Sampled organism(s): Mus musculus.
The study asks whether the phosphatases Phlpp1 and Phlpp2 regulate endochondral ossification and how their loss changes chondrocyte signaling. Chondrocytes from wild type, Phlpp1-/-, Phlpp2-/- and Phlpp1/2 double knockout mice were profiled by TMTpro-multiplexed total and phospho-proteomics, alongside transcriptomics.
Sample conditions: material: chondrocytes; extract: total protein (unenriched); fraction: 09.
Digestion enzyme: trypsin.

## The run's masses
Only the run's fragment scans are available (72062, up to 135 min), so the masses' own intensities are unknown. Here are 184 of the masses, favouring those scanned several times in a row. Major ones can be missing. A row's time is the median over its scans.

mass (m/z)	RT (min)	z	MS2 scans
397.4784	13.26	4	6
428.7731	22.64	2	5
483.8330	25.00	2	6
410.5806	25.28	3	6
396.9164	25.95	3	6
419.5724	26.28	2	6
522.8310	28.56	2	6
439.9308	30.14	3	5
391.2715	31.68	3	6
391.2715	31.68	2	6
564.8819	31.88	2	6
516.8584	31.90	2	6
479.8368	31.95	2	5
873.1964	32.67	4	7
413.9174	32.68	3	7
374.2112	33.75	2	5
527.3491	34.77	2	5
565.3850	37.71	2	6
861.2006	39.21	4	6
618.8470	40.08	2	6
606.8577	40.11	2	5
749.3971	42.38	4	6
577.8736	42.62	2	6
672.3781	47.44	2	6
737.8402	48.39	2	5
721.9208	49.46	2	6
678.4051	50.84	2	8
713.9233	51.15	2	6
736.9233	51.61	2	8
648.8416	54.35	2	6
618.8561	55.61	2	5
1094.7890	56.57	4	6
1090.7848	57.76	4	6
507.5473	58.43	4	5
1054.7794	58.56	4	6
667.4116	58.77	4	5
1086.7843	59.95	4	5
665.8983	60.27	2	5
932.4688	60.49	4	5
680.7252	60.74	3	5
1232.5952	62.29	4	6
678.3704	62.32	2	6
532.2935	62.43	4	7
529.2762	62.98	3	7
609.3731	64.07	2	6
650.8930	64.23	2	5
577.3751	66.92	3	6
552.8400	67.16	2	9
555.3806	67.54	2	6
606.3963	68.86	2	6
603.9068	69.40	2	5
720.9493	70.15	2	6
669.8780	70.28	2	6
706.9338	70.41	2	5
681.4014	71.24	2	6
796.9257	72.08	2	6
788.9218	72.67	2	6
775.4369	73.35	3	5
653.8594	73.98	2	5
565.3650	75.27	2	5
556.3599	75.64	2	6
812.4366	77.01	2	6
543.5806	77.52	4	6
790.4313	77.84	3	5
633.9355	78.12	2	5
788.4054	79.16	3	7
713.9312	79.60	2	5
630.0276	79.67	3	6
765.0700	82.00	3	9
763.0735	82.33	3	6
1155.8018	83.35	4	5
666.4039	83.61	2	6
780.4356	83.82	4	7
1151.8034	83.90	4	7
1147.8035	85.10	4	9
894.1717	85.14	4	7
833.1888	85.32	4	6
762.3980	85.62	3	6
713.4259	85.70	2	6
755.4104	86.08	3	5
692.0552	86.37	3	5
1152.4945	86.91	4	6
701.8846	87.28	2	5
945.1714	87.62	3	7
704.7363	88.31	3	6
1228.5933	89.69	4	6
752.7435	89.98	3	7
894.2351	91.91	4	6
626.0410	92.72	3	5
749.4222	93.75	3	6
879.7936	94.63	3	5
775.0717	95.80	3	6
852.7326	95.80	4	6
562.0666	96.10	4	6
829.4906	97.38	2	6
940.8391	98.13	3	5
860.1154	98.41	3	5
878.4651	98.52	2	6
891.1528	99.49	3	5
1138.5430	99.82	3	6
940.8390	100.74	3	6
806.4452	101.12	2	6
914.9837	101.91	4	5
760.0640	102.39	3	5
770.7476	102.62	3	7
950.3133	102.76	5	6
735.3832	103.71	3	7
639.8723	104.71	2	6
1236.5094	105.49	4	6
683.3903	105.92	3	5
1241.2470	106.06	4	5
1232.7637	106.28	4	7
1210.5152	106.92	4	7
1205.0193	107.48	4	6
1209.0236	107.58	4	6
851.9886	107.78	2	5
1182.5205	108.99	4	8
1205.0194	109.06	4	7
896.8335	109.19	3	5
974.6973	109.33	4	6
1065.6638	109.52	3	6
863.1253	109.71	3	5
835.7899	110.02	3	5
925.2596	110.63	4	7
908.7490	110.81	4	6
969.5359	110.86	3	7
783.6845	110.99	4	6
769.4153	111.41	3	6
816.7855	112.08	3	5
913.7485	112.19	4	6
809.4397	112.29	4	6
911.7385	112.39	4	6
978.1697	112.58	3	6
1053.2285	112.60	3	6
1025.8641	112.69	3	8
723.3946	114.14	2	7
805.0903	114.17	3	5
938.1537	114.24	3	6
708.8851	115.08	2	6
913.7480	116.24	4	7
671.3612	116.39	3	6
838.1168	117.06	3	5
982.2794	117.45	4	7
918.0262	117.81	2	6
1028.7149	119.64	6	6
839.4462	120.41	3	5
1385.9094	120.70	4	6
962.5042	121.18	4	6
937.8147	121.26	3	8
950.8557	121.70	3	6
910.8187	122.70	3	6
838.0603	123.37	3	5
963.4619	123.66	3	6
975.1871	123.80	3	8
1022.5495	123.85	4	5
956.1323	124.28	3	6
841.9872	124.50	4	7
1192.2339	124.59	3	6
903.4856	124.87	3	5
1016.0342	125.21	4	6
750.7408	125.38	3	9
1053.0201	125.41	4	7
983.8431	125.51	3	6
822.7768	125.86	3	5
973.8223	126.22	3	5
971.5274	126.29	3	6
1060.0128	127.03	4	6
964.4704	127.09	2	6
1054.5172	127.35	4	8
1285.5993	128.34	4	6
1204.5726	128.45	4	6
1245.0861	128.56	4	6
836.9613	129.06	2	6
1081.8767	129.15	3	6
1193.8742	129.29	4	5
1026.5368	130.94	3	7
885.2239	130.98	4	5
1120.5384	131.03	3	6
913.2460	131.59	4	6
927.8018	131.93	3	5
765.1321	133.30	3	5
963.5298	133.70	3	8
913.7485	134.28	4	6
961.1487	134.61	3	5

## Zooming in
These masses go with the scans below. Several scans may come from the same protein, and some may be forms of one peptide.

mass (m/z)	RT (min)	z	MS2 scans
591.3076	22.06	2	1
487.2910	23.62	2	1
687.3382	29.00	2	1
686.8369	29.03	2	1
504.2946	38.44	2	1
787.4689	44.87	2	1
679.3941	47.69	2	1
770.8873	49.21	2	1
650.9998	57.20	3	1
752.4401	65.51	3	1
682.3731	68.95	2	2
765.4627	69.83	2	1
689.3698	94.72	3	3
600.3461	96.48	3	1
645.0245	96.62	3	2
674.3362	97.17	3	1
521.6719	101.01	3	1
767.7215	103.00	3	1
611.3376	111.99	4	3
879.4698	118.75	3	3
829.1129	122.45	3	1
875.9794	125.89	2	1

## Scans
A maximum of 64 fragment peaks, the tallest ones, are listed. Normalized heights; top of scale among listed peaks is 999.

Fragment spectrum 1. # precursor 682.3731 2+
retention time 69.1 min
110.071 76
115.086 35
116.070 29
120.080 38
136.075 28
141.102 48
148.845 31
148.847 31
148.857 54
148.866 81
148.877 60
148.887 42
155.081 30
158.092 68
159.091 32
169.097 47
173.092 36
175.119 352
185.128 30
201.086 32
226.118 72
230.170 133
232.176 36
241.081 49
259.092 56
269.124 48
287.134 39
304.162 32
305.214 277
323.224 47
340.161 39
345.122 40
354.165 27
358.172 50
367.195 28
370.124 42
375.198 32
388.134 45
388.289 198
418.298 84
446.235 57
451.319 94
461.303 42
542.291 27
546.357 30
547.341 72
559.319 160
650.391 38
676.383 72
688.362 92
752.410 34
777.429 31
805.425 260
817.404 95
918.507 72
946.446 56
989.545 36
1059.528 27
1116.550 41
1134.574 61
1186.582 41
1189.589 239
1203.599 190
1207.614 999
Peak identities: 158.092 (y(1)-NH3); 175.119 (y(1)); 287.134 (y(2)-NH3); 304.162 (y(2)); 305.214 (intact tag); 358.172 (y(3)-NH3); 370.124 (int EEE-H2O); 375.198 (y(3)); 388.134 (int EEE); 418.298 (b(1)); 446.235 (y(4)); 542.291 (y(5)-NH3); 547.341 (b(2)); 559.319 (y(5)); 676.383 (b(3)); 688.362 (y(6)); 777.429 (a(4)); 805.425 (b(4)); 817.404 (y(7)); 918.507 (b(5)); 946.446 (y(8)); 989.545 (b(6))
Interpretation: [+304.2071]-LEEELAAER
ID confidence: confident
Source protein: CTTNBP2 N-terminal-like protein (Cttnbp2nl, Q99LJ0)

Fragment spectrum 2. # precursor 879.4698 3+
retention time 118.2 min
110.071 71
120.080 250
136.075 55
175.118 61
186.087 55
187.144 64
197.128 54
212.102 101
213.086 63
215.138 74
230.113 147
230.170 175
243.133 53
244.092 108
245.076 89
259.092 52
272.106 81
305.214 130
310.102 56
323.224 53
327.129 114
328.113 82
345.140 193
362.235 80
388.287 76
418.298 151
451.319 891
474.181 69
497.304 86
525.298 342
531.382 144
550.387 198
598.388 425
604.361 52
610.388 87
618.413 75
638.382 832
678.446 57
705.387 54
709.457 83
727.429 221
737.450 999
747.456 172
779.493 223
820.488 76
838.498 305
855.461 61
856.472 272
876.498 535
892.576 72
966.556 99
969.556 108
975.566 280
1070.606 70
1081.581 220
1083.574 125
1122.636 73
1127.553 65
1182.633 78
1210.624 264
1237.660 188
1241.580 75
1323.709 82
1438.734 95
Peak identities: 120.080 (F immonium); 136.075 (Y immonium); 187.144 (int TL-CO); 197.128 (int TL-H2O); 212.102 (int TQ-H2O); 215.138 (int TL); 230.113 (int TQ); 243.133 (int EL); 244.092 (int QD); 245.076 (int DE); 259.092 (int EE); 305.214 (intact tag); 327.129 (int TQD-H2O); 345.140 (int TQD); 362.235 (b(1)); 451.319 (y(1)); 474.181 (int TQDE); 497.304 (a(2)); 525.298 (b(2)); 598.388 (y(2)); 610.388 (a(3)); 638.382 (b(3)); 709.457 (a(4)); 727.429 (y(3)); 737.450 (b(4)); 820.488 (b(5)-H2O); 838.498 (b(5)); 856.472 (y(4)); 966.556 (b(6)); 969.556 (y(5)); 1070.606 (y(6)); 1081.581 (b(7)); 1182.633 (a(8)); 1210.624 (b(8)); 1323.709 (b(9)); 1438.734 (b(10))
Interpretation: [+304.2071]-GYLVTQDELDQTLEEFK[+304.2071]
ID confidence: confident
Source protein: DNA-directed RNA polymerases I, II, and III subunit RPABC1 (Polr2e, Q80UW8)
Probably co-isolated: [+304.2071]-LLSEEVFDFSSGQITQVK[+304.2071], 3+, precursor 879.15. Ions: 531.382 (b(2)); 550.387 (y(2)); 618.413 (b(3)); 678.446 (y(3)); 747.456 (b(4)); 779.493 (y(4)); 876.498 (b(5)); 892.576 (y(5)); 975.566 (b(6)); 1122.636 (b(7)); 1237.660 (b(8))

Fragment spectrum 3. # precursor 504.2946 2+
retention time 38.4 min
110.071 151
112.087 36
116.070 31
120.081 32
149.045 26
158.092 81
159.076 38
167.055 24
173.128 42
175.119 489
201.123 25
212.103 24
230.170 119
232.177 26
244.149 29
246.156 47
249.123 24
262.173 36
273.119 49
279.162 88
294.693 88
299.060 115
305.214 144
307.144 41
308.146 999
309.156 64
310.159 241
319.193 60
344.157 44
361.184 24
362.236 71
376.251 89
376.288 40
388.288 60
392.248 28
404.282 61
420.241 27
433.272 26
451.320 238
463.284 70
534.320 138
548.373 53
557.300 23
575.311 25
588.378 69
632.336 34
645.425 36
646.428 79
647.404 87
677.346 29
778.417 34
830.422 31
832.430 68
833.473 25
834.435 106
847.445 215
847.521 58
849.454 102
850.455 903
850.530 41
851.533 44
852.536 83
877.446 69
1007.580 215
Peak identities: 112.087 (R-NH3 immonium); 158.092 (y(1)-NH3); 175.119 (y(1)); 273.119 (y(2)-NH3); 305.214 (intact tag); 344.157 (y(3)-NH3); 361.184 (y(3)); 376.251 (b(1)); 463.284 (b(2)); 534.320 (b(3)); 632.336 (y(6)); 647.404 (b(4)); 833.473 (b(6)); 1007.580 (precursor)
Interpretation: [+304.2071]-ASALADR
ID confidence: fairly confident
Source protein: Polypeptide N-acetylgalactosaminyltransferase (Galnt9, G3X942)

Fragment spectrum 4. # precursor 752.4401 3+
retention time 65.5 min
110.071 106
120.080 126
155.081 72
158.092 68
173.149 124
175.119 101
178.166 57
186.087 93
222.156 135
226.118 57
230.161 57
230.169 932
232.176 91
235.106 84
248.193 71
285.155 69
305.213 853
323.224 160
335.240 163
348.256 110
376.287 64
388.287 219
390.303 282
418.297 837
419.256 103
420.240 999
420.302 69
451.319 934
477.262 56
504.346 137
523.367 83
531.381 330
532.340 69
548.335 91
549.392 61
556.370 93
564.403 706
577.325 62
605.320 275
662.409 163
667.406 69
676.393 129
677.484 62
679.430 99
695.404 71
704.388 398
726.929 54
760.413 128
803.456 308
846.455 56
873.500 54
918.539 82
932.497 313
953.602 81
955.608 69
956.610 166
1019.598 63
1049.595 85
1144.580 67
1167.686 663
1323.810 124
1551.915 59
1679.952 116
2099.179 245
Peak identities: 285.155 (int GQV); 305.213 (intact tag); 420.240 (b(1)); 451.319 (y(1)); 477.262 (b(2)); 556.370 (y(4) 2+); 564.403 (y(2)); 577.325 (a(3)); 605.320 (b(3)); 662.409 (y(6) 2+); 676.393 (a(4)); 679.430 (y(3)); 704.388 (b(4)); 726.929 (y(7) 2+); 760.413 (int PDK[+304.2071]D); 803.456 (b(5)); 846.455 (b(10) 2+); 873.500 (int PDK[+304.2071]DL); 918.539 (y(11) 2+); 932.497 (b(6)); 1144.580 (b(8)); 1323.810 (y(6)); 1551.915 (y(8))
Interpretation: [+304.2071]-N[+0.9840]GQVVEPDK[+304.2071]DLK[+304.2071]
ID confidence: confident
Source protein: Zinc finger CCCH type containing 7B (Zc3h7b, F8VPP8)

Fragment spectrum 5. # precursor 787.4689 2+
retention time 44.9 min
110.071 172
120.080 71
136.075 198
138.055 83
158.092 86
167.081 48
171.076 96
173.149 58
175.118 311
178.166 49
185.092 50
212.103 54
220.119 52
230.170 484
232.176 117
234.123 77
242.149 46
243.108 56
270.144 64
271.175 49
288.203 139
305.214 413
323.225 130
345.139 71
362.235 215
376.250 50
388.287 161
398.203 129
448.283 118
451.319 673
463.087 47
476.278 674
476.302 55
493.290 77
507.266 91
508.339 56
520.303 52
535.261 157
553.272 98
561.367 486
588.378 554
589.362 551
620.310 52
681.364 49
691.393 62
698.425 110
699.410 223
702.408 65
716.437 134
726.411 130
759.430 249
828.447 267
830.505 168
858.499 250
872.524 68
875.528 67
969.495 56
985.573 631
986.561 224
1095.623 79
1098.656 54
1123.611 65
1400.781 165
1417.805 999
Peak identities: 110.071 (H immonium); 171.076 (int P[+15.9949]G); 270.144 (int P[+15.9949]GV); 305.214 (intact tag); 362.235 (b(1)); 398.203 (int NLP[+15.9949]G); 448.283 (a(2)); 451.319 (y(1)); 476.278 (b(2)); 493.290 (y(6) 2+); 535.261 (int P[+15.9949]GVQH); 561.367 (a(3)); 588.378 (y(2)); 589.362 (b(3)); 698.425 (y(3)-H2O); 699.410 (y(3)-NH3); 702.408 (b(4)); 716.437 (y(3)); 759.430 (b(5)); 830.505 (a(6)); 858.499 (b(6)); 872.524 (y(5)); 985.573 (y(6)); 986.561 (b(7)); 1095.623 (a(8)); 1098.656 (y(7)); 1123.611 (b(8))
Interpretation: [+304.2071]-GNLP[+15.9949]GVQHK[+304.2071]
ID confidence: fairly confident
Source protein: Prolyl 4-hydroxylase subunit alpha-1 (P4ha1, Q60715)

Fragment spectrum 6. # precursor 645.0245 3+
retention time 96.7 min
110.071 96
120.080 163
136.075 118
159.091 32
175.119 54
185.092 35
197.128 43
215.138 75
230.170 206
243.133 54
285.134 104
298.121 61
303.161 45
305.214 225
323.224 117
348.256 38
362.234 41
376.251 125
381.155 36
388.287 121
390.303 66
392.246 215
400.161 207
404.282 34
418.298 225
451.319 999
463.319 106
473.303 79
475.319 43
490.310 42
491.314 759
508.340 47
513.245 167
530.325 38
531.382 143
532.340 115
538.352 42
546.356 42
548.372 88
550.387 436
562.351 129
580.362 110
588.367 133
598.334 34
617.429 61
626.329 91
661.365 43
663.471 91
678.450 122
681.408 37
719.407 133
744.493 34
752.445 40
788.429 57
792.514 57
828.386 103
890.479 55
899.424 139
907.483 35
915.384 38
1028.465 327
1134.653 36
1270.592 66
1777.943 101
Peak identities: 110.071 (H immonium); 120.080 (F immonium); 285.134 (b(2)); 305.214 (intact tag); 400.161 (b(3)); 451.319 (y(1)); 513.245 (b(4)); 550.387 (y(2)); 598.334 (a(5)); 626.329 (b(5)); 663.471 (y(3)); 792.514 (y(4)); 828.386 (b(7)); 899.424 (b(8)); 1028.465 (b(9)); 1270.592 (b(11))
Interpretation: FHDIISDAEIEIVK[+304.2071]
ID confidence: confident
Source protein: Prolyl 4-hydroxylase subunit alpha-1 (P4ha1, Q60715)

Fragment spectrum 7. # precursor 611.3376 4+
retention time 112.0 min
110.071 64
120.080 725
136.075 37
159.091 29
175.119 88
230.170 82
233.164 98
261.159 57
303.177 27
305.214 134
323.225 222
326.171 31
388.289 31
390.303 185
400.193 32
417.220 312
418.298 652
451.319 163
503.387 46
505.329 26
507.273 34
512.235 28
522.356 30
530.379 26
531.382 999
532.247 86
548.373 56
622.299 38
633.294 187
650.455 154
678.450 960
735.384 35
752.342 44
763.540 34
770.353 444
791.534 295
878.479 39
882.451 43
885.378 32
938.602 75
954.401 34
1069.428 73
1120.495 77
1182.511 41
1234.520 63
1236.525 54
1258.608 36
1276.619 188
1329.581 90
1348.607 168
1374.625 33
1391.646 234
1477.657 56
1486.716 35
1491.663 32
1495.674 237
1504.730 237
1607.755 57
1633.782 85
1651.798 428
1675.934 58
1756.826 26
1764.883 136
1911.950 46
Peak identities: no ion series assigned
Interpretation: none found

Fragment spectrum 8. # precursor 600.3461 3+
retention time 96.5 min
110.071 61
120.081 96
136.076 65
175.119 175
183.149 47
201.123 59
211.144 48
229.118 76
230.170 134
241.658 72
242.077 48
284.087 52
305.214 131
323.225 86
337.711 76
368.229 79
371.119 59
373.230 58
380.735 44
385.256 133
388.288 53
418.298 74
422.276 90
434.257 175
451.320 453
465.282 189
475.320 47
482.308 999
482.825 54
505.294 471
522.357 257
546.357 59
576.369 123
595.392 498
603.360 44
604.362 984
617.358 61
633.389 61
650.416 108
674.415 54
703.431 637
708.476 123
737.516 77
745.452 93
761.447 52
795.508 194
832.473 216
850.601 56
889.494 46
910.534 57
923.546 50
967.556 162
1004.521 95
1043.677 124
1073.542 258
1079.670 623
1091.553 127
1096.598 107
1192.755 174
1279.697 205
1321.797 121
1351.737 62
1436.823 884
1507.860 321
Peak identities: 175.119 (y(1)); 183.149 (int LP-CO); 201.123 (int SI); 211.144 (int LP); 229.118 (int VE); 241.658 (y(4) 2+); 305.214 (intact tag); 368.229 (y(3)-NH3); 385.256 (y(3)); 434.257 (b(1)); 465.282 (y(4)-NH3); 482.308 (y(4)); 505.294 (b(2)); 576.369 (a(3)); 595.392 (y(5)); 604.362 (b(3)); 703.431 (b(4)); 708.476 (y(6)); 795.508 (y(7)); 832.473 (b(5)); 889.494 (b(6)); 910.534 (y(8)); 967.556 (y(9)); 1004.521 (b(7)); 1073.542 (b(8)-H2O); 1091.553 (b(8)); 1096.598 (y(10))
Interpretation: [+304.2071]-EAVVEGDSILPPLR
ID confidence: confident
Source protein: Zinc finger CCCH-type with G patch domain-containing protein (Zgpat, Q8VDM1)

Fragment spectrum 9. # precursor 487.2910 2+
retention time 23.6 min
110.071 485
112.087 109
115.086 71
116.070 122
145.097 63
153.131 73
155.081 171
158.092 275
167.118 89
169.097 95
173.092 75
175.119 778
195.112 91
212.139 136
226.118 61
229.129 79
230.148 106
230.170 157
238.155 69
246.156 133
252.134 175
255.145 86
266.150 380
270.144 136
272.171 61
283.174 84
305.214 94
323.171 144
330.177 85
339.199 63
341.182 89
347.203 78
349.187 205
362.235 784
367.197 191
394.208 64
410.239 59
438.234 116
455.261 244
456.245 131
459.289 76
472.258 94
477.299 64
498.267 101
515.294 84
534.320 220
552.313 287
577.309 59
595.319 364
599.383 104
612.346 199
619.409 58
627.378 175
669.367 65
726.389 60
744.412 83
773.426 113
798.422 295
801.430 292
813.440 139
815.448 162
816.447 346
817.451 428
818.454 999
Peak identities: 112.087 (R-NH3 immonium); 158.092 (y(1)-NH3); 175.119 (y(1)); 229.129 (y(2)-NH3); 246.156 (y(2)); 252.134 (int PAT-H2O); 266.150 (int PPA); 270.144 (int PAT); 305.214 (intact tag); 330.177 (y(3)-NH3); 341.182 (int PATA); 347.203 (y(3)); 362.235 (b(1)); 367.197 (int PPAT); 438.234 (int PPATA); 459.289 (b(2)); 498.267 (y(5)-NH3); 515.294 (y(5)); 595.319 (y(6)-NH3); 599.383 (a(4)); 612.346 (y(6)); 627.378 (b(4))
Interpretation: [+304.2071]-GPPATAR
ID confidence: confident
Source protein: Heat shock protein beta-8 (Hspb8, Q9JK92)

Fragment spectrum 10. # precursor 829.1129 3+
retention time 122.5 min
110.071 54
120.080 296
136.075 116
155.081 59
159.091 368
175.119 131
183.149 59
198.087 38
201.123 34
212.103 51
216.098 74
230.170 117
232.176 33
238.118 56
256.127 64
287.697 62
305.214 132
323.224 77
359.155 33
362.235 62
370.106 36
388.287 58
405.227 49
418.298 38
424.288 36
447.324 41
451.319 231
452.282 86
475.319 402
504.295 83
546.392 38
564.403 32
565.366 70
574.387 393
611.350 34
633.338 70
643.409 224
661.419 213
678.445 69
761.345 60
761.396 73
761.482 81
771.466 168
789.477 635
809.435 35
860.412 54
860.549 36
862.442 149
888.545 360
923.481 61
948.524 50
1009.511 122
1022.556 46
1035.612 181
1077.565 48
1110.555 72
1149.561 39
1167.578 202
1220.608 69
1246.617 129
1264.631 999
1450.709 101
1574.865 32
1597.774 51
Peak identities: 120.080 (F immonium); 155.081 (int PG); 159.091 (W immonium); 175.119 (y(1)); 198.087 (int SQ-H2O); 216.098 (int SQ); 238.118 (int PGT-H2O); 256.127 (int PGT); 305.214 (intact tag); 359.155 (int TQE); 362.235 (b(1)); 405.227 (y(3)); 447.324 (a(2)); 475.319 (b(2)); 504.295 (y(4)); 546.392 (a(3)); 574.387 (b(3)); 633.338 (y(5)); 643.409 (b(4)-H2O); 661.419 (b(4)); 761.396 (y(6)); 761.482 (a(5)); 771.466 (b(5)-H2O); 789.477 (b(5)); 860.549 (a(6)); 862.442 (y(7)); 888.545 (b(6)); 1009.511 (y(8)); 1035.612 (b(7)); 1110.555 (y(9)); 1149.561 (y(10)-H2O); 1167.578 (y(10)); 1246.617 (y(11)-H2O); 1264.631 (y(11)); 1450.709 (y(12)); 1597.774 (y(13))
Interpretation: [+304.2071]-GLVSQVFWPGTFTQEVMVR
ID confidence: confident
Source protein: Chromodomain Y-like protein (Cdyl, Q9WTK2)

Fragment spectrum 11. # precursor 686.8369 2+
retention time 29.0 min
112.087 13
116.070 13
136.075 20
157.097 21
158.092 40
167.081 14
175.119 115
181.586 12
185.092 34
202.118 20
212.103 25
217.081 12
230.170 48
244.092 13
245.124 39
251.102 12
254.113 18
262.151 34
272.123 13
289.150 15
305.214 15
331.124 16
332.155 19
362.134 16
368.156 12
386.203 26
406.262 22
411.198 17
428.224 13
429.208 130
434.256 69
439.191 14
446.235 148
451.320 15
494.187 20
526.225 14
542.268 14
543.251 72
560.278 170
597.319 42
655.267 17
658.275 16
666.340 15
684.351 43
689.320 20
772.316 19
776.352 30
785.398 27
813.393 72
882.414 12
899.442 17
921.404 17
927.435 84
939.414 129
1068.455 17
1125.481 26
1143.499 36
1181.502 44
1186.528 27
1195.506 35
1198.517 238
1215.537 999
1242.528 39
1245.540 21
Peak identities: 112.087 (R-NH3 immonium); 136.075 (Y immonium); 157.097 (int PS-CO); 158.092 (y(1)-NH3); 167.081 (int PS-H2O); 175.119 (y(1)); 185.092 (int PS); 212.103 (int NP); 217.081 (int SE); 244.092 (int EN); 245.124 (y(2)-NH3); 251.102 (int YS); 254.113 (int PSS-H2O); 262.151 (y(2)); 272.123 (int PSS); 305.214 (intact tag); 331.124 (int SEN); 332.155 (y(3)-NH3); 406.262 (a(1)); 428.224 (y(4)-H2O); 429.208 (y(4)-NH3); 434.256 (b(1)); 446.235 (y(4)); 494.187 (int YSEN); 542.268 (y(5)-H2O); 543.251 (y(5)-NH3); 560.278 (y(5)); 597.319 (b(2)); 666.340 (b(3)-H2O); 684.351 (b(3)); 689.320 (y(6)); 776.352 (y(7)); 785.398 (a(4)); 813.393 (b(4)); 899.442 (a(5)); 921.404 (y(8)-H2O); 927.435 (b(5)); 939.414 (y(8))
Interpretation: [+304.2071]-EYSENPSSR
ID confidence: confident
Source protein: E3 ubiquitin-protein ligase RNFT1 (Rnft1, Q9DCN7)

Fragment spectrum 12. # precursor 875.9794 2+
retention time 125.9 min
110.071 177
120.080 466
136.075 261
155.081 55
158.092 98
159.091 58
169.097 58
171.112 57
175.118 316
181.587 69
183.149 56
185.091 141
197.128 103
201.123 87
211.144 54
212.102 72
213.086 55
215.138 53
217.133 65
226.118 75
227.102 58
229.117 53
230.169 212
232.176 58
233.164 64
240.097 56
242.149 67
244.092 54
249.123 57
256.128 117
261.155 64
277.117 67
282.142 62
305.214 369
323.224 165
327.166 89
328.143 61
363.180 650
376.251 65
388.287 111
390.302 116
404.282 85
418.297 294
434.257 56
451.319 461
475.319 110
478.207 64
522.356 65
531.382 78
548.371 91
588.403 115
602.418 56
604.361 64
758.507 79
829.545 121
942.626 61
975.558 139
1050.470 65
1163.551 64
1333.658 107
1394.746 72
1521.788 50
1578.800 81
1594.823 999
Peak identities: 158.092 (y(1)-NH3); 175.118 (y(1)); 242.149 (int LGA); 305.214 (intact tag); 363.180 (y(3)); 390.302 (a(1)); 418.297 (b(1)); 475.319 (b(2)); 478.207 (y(4)); 588.403 (b(3)); 758.507 (b(5)); 829.545 (b(6)); 942.626 (b(7)); 1050.470 (y(10)); 1163.551 (y(11)); 1333.658 (y(13))
Interpretation: [+304.2071]-LGLLGALMAEDGMR
ID confidence: confident
Source protein: Sentrin-specific protease 3 (Senp3, Q9EP97)

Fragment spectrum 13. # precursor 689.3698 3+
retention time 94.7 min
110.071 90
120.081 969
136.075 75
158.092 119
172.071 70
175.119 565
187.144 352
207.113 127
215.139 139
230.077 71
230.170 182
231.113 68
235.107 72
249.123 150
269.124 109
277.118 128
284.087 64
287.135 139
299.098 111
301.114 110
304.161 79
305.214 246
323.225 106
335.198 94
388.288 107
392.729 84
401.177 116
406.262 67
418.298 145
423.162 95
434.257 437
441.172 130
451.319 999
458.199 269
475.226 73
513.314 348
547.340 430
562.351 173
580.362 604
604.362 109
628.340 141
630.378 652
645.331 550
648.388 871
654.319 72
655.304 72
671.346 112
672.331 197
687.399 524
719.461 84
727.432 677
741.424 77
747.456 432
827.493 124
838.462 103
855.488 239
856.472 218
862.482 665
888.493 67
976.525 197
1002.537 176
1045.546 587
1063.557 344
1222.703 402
Peak identities: 120.081 (F immonium); 187.144 (int LT-CO); 207.113 (int SF-CO); 215.139 (int LT); 230.077 (int DN); 235.107 (int SF); 249.123 (int FE-CO); 277.118 (int FE); 305.214 (intact tag); 406.262 (a(1)); 434.257 (b(1)); 451.319 (y(1)); 547.340 (b(2)); 562.351 (y(2)-H2O); 580.362 (y(2)); 630.378 (b(3)-H2O); 648.388 (b(3)); 719.461 (a(4)); 727.432 (y(3)); 747.456 (b(4)); 838.462 (y(4)-H2O); 856.472 (y(4)); 862.482 (b(5)); 976.525 (b(6)); 1045.546 (b(7)-H2O); 1063.557 (b(7))
Interpretation: [+304.2071]-ELTVDNSFEFEK[+304.2071]
ID confidence: confident
Source protein: Probable ribosome biogenesis protein RLP24 (Rsl24d1, Q99L28)

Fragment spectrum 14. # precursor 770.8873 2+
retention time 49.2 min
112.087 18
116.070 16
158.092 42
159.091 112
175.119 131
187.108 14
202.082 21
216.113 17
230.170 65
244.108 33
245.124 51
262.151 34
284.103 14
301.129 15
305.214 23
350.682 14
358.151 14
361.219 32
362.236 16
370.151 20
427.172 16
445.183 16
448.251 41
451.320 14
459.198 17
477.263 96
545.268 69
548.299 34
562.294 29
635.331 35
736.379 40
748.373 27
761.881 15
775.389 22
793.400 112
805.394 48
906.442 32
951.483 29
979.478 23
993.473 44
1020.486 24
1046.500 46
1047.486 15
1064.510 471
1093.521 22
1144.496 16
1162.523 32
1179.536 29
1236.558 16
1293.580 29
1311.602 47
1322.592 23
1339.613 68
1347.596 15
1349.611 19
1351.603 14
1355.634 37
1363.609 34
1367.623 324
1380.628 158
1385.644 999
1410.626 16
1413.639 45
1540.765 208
Peak identities: 112.087 (R-NH3 immonium); 158.092 (y(1)-NH3); 159.091 (W immonium); 175.119 (y(1)); 187.108 (int SV); 202.082 (int NS); 216.113 (int GW-CO); 244.108 (int GW); 245.124 (y(2)-NH3); 262.151 (y(2)); 301.129 (int WN); 305.214 (intact tag); 358.151 (int GWN); 361.219 (y(3)); 362.236 (b(1)); 445.183 (int GWNS); 448.251 (y(4)); 459.198 (int TGWN); 477.263 (b(2)); 545.268 (y(5)-NH3); 548.299 (b(3)); 562.294 (y(5)); 635.331 (b(4)); 736.379 (b(5)); 748.373 (y(6)); 761.881 (precursor-H2O 2+); 775.389 (b(6)-H2O); 793.400 (b(6)); 805.394 (y(7)); 906.442 (y(8)); 951.483 (a(7)); 979.478 (b(7)); 993.473 (y(9)); 1046.500 (y(10)-H2O); 1047.486 (y(10)-NH3); 1064.510 (y(10)); 1093.521 (b(8)); 1179.536 (y(11)); 1540.765 (precursor)
Interpretation: [+304.2071]-GDASTGWNSVSR
ID confidence: confident
Source protein: Collagen triple helix repeat-containing protein 1 (Cthrc1, Q9D1D6)

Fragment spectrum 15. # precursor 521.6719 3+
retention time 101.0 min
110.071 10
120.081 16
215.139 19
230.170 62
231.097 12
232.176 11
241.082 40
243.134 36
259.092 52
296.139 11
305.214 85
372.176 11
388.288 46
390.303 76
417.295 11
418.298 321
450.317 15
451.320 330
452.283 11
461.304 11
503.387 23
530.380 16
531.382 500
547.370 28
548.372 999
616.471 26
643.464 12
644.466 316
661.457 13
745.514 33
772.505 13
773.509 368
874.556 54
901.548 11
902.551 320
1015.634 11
Peak identities: 215.139 (int IE-CO); 231.097 (int EE-CO); 241.082 (int EE-H2O); 243.134 (int IE); 259.092 (int EE); 305.214 (intact tag); 372.176 (int IEE); 390.303 (a(1)); 418.298 (b(1)); 451.320 (y(1)); 503.387 (a(2)); 531.382 (b(2)); 548.372 (y(2)); 616.471 (a(3)); 644.466 (b(3)); 661.457 (y(3)); 745.514 (a(4)); 773.509 (b(4)); 874.556 (a(5)); 902.551 (b(5)); 1015.634 (b(6))
Interpretation: [+304.2071]-IIIEELPK[+304.2071]
ID confidence: confident
Source protein: Collagen triple helix repeat-containing protein 1 (Cthrc1, Q9D1D6)

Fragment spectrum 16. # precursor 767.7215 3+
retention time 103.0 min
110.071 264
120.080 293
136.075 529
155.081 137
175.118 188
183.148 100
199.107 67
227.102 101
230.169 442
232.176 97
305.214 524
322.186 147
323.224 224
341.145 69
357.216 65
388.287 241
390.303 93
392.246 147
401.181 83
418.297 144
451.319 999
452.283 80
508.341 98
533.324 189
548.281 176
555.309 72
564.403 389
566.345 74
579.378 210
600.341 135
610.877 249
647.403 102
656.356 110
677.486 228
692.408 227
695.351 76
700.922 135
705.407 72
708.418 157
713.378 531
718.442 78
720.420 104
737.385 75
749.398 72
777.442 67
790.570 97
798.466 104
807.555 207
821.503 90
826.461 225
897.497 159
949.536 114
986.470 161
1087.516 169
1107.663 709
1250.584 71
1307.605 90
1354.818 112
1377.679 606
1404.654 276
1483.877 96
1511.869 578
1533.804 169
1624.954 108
Peak identities: 120.080 (F immonium); 136.075 (Y immonium); 175.118 (y(1)); 305.214 (intact tag); 322.186 (y(2)); 392.246 (b(1)); 548.281 (y(4)); 555.309 (b(2)); 656.356 (b(3)); 695.351 (y(5)); 713.378 (b(4)); 798.466 (a(5)); 826.461 (b(5)); 897.497 (b(6)); 986.470 (y(7)); 1087.516 (y(8)); 1250.584 (y(9)); 1307.605 (y(10)); 1404.654 (y(11))
Interpretation: [+304.2071]-SYTGLAPGYTYQFPEFR
ID confidence: confident
Source protein: RNA-binding protein Musashi homolog 1 (Msi1, Q61474)

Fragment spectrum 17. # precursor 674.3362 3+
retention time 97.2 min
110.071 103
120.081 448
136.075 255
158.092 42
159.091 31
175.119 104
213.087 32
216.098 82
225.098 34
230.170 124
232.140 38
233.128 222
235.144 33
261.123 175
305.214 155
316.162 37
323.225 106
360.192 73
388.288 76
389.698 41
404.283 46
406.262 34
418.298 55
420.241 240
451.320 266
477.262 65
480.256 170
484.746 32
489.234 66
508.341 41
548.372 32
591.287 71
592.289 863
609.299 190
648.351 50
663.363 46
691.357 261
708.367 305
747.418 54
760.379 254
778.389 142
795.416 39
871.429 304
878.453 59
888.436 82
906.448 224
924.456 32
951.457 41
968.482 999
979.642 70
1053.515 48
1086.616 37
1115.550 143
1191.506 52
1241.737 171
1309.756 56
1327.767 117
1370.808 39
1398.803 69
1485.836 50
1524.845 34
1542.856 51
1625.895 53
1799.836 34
Peak identities: 120.081 (F immonium); 136.075 (Y immonium); 158.092 (y(1)-NH3); 175.119 (y(1)); 216.098 (int SQ); 232.140 (y(2)); 233.128 (int PY-CO); 261.123 (int PY); 305.214 (intact tag); 316.162 (y(3)-NH3); 360.192 (int PYV); 420.241 (b(1)); 477.262 (b(2)); 480.256 (y(4)); 484.746 (y(8) 2+); 489.234 (int PYVE); 591.287 (y(5)-H2O); 592.289 (b(3)); 609.299 (y(5)); 663.363 (a(4)); 691.357 (b(4)); 708.367 (y(6)); 760.379 (b(5)-H2O); 778.389 (b(5)); 871.429 (y(7)); 878.453 (a(6)); 888.436 (b(6)-H2O); 906.448 (b(6)); 951.457 (y(8)-NH3); 968.482 (y(8)); 1053.515 (b(7)); 1115.550 (y(9))
Interpretation: [+304.2071]-N[+0.9840]GDVSQFPYVEFTGR
ID confidence: confident
Source protein: Transmembrane protein 106B (Tmem106b, Q80X71)

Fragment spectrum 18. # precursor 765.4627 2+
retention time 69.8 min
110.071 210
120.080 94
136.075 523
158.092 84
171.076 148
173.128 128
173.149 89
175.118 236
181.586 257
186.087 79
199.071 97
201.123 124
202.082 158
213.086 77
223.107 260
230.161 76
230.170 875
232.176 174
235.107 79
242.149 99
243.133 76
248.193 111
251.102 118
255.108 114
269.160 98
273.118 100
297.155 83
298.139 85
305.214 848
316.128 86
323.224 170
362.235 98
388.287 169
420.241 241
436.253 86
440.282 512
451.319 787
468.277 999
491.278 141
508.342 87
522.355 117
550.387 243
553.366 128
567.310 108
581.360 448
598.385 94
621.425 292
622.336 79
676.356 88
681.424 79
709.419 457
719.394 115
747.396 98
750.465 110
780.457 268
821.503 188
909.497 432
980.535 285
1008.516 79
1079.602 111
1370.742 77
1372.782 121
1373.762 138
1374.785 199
Peak identities: 136.075 (Y immonium); 242.149 (int LQ); 305.214 (intact tag); 440.282 (a(1)); 451.319 (y(1)); 468.277 (b(1)); 550.387 (y(2)); 553.366 (a(2)); 581.360 (b(2)); 621.425 (y(3)); 681.424 (a(3)); 709.419 (b(3)); 750.465 (y(4)); 780.457 (b(4)); 821.503 (y(5)); 909.497 (b(5)); 980.535 (b(6)); 1079.602 (b(7))
Interpretation: [+304.2071]-YLQAEAVK[+304.2071]
ID confidence: confident
Source protein: Sentrin-specific protease 3 (Senp3, Q9EP97)

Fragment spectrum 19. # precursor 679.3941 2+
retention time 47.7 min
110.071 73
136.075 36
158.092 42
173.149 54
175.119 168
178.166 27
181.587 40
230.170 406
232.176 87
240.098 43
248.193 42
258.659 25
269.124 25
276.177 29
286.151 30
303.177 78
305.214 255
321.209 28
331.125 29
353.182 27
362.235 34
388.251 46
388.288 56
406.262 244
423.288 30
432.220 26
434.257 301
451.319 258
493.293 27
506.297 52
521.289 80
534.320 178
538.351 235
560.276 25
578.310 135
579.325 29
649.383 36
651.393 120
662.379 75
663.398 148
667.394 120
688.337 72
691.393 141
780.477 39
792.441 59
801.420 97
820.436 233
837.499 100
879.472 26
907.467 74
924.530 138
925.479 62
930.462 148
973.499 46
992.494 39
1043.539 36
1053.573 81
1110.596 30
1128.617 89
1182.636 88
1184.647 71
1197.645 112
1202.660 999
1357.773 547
Peak identities: 305.214 (intact tag); 406.262 (a(1)); 434.257 (b(1)); 451.319 (y(1)); 493.293 (a(2)); 521.289 (b(2)); 538.351 (y(2)); 578.310 (b(3)); 649.383 (y(3)-H2O); 663.398 (a(4)); 667.394 (y(3)); 691.393 (b(4)); 780.477 (y(4)); 792.441 (a(5)); 820.436 (b(5)); 837.499 (y(5)); 879.472 (a(6)); 907.467 (b(6)); 924.530 (y(6)); 1357.773 (precursor)
Interpretation: [+304.2071]-ESGLESK[+304.2071]
ID confidence: confident
Source protein: Cyclin-dependent kinase 12 (Cdk12, Q14AX6)

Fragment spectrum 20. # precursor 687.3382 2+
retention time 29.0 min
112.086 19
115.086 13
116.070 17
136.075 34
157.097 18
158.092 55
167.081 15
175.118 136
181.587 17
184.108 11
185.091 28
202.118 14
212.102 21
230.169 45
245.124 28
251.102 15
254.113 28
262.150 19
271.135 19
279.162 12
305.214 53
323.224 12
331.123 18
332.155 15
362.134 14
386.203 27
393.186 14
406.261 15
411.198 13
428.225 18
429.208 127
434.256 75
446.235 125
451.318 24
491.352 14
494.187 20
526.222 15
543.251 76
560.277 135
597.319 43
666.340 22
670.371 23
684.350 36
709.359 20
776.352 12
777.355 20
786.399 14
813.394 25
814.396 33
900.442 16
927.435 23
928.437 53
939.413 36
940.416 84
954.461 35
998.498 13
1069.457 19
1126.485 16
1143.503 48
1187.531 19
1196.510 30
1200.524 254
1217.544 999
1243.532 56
Peak identities: 112.086 (R-NH3 immonium); 136.075 (Y immonium); 158.092 (y(1)-NH3); 175.118 (y(1)); 245.124 (y(2)-NH3); 262.150 (y(2)); 305.214 (intact tag); 331.123 (int SEN); 332.155 (y(3)-NH3); 406.261 (a(1)); 428.225 (y(4)-H2O); 429.208 (y(4)-NH3); 434.256 (b(1)); 446.235 (y(4)); 494.187 (int YSEN); 543.251 (y(5)-NH3); 560.277 (y(5)); 597.319 (b(2)); 666.340 (b(3)-H2O); 684.350 (b(3)); 776.352 (y(7)); 777.355 (y(7) isotope); 813.394 (b(4)); 814.396 (b(4) isotope); 927.435 (b(5)); 928.437 (b(5) isotope); 939.413 (y(8)); 940.416 (y(8) isotope)
Interpretation: [+304.2071]-EYSENPSSR with an M+1 precursor
ID confidence: confident
Source protein: E3 ubiquitin-protein ligase RNFT1 (Rnft1, Q9DCN7)

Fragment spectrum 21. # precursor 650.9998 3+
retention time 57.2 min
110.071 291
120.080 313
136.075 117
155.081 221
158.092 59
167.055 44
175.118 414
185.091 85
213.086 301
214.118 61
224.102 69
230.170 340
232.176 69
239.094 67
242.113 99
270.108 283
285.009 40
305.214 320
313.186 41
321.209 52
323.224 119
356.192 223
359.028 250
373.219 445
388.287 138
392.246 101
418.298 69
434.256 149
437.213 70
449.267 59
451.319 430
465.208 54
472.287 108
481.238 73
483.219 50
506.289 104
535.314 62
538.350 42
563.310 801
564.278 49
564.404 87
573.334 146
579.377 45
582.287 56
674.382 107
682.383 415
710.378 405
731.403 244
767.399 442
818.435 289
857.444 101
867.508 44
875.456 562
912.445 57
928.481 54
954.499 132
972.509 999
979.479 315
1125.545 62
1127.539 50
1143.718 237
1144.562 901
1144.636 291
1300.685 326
Peak identities: 120.080 (F immonium); 155.081 (int GP); 158.092 (y(1)-NH3); 175.118 (y(1)); 185.091 (int PD-CO); 213.086 (int PD); 224.102 (int PGS-H2O); 242.113 (int PGS); 270.108 (int GPD); 305.214 (intact tag); 356.192 (y(3)-NH3); 373.219 (y(3)); 392.246 (b(1)); 449.267 (b(2)); 472.287 (y(4)); 506.289 (b(3)); 535.314 (a(4)); 563.310 (b(4)); 573.334 (y(5)); 674.382 (y(6)); 682.383 (a(5)); 710.378 (b(5)); 731.403 (y(7)); 767.399 (b(6)); 818.435 (y(8)); 857.444 (y(9)-H2O); 875.456 (y(9)); 954.499 (y(10)-H2O); 972.509 (y(10)); 979.479 (b(8))
Interpretation: [+304.2071]-SGGGFGPDPGSGTTVPTR
ID confidence: confident
Source protein: Sentrin-specific protease 3 (Senp3, Q9EP97)

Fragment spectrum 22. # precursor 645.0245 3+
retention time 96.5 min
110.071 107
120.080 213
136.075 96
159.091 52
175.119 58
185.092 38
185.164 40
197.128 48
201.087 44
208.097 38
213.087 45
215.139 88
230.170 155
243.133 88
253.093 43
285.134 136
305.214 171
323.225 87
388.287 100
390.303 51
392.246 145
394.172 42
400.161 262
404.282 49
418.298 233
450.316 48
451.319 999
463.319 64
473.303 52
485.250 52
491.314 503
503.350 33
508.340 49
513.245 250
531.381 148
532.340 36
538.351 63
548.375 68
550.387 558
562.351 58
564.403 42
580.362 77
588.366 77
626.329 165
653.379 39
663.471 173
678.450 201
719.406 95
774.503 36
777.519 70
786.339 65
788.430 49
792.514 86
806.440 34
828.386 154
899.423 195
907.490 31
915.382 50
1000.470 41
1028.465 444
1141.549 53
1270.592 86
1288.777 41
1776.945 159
The same precursor as scan 6 and at about the same time. The peaks in common include that scan's b(7), b(8), b(9), b(11), y(1), y(2), y(3) and y(4).
Peak identities: 110.071 (H immonium); 120.080 (F immonium); 201.087 (int AE); 215.139 (int EI-CO); 243.133 (int EI); 253.093 (int HD); 285.134 (b(2)); 305.214 (intact tag); 400.161 (b(3)); 451.319 (y(1)); 485.250 (a(4)); 513.245 (b(4)); 550.387 (y(2)); 626.329 (b(5)); 663.471 (y(3)); 774.503 (y(4)-H2O); 792.514 (y(4)); 828.386 (b(7)); 899.423 (b(8)); 1000.470 (a(9)); 1028.465 (b(9)); 1141.549 (b(10)); 1270.592 (b(11))
Interpretation: FHDIISDAEIEIVK[+304.2071]
ID confidence: confident
Source protein: Prolyl 4-hydroxylase subunit alpha-1 (P4ha1, Q60715)

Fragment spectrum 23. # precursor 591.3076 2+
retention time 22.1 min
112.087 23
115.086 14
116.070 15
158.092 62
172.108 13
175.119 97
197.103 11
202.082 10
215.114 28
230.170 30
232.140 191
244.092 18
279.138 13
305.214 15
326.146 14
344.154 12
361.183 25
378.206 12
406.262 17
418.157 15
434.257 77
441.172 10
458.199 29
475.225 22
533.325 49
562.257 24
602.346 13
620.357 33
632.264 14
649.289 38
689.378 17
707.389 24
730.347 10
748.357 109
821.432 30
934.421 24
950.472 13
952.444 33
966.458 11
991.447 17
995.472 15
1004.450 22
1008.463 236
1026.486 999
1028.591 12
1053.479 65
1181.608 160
Peak identities: 112.087 (R-NH3 immonium); 158.092 (y(1)-NH3); 175.119 (y(1)); 215.114 (y(2)-NH3); 232.140 (y(2)); 305.214 (intact tag); 344.154 (y(3)-NH3); 361.183 (y(3)); 406.262 (a(1)); 418.157 (int SSNE); 434.257 (b(1)); 458.199 (y(4)-NH3); 475.225 (y(4)); 533.325 (b(2)); 562.257 (y(5)); 602.346 (b(3)-H2O); 620.357 (b(3)); 632.264 (y(6)-NH3); 649.289 (y(6)); 689.378 (b(4)-H2O); 707.389 (b(4)); 730.347 (y(7)-H2O); 748.357 (y(7)); 821.432 (b(5)); 950.472 (b(6)); 1181.608 (precursor)
Interpretation: [+304.2071]-EVSSNEGR
ID confidence: confident
Source protein: Ras-related protein Rap-2a (Rap2a, Q80ZJ1)

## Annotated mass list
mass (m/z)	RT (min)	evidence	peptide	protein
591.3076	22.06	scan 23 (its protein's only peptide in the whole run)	[+304.2071]-EVSSNEGR	Rap2a (rests on one peptide)
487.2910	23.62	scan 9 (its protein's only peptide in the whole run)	[+304.2071]-GPPATAR	Hspb8 (rests on one peptide)
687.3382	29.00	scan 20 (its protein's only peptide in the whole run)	[+304.2071]-EYSENPSSR with an M+1 precursor	Rnft1 (rests on one peptide)
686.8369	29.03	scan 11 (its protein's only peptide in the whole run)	[+304.2071]-EYSENPSSR	Rnft1 (rests on one peptide)
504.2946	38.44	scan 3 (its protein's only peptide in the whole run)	[+304.2071]-ASALADR	Galnt9 (rests on one peptide)
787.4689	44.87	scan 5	[+304.2071]-GNLP[+15.9949]GVQHK[+304.2071]	P4ha1
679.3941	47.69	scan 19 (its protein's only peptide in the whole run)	[+304.2071]-ESGLESK[+304.2071]	Cdk12 (rests on one peptide)
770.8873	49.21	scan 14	[+304.2071]-GDASTGWNSVSR	Cthrc1
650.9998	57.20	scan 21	[+304.2071]-SGGGFGPDPGSGTTVPTR	Senp3
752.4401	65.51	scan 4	[+304.2071]-N[+0.9840]GQVVEPDK[+304.2071]DLK[+304.2071]	Zc3h7b
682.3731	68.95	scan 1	[+304.2071]-LEEELAAER	Cttnbp2nl
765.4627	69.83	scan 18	[+304.2071]-YLQAEAVK[+304.2071]	Senp3
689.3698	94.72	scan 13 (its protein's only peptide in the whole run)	[+304.2071]-ELTVDNSFEFEK[+304.2071]	Rsl24d1 (rests on one peptide)
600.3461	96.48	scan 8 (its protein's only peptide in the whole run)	[+304.2071]-EAVVEGDSILPPLR	Zgpat (rests on one peptide)
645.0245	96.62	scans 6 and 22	FHDIISDAEIEIVK[+304.2071]	P4ha1
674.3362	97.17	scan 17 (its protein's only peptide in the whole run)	[+304.2071]-N[+0.9840]GDVSQFPYVEFTGR	Tmem106b (rests on one peptide)
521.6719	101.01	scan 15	[+304.2071]-IIIEELPK[+304.2071]	Cthrc1
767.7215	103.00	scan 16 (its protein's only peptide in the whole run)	[+304.2071]-SYTGLAPGYTYQFPEFR	Msi1 (rests on one peptide)
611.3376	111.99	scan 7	unknown	-
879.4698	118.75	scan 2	[+304.2071]-GYLVTQDELDQTLEEFK[+304.2071]	Polr2e
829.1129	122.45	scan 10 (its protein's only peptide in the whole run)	[+304.2071]-GLVSQVFWPGTFTQEVMVR	Cdyl (rests on one peptide)
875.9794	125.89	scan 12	[+304.2071]-LGLLGALMAEDGMR	Senp3

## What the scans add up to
- Scans 5, 6 and 22: 2 peptides of Prolyl 4-hydroxylase subunit alpha-1 (P4ha1, Q60715). These scans cover residues 151-159 and 340-353 of its 534 residues.
- Scans 12, 18 and 21: 3 peptides of Sentrin-specific protease 3 (Senp3, Q9EP97). These scans cover residues 42-59, 191-204 and 492-499 of its 568 residues.
- Scans 14 and 15: 2 peptides of Collagen triple helix repeat-containing protein 1 (Cthrc1, Q9D1D6). These scans cover residues 226-245 of its 245 residues.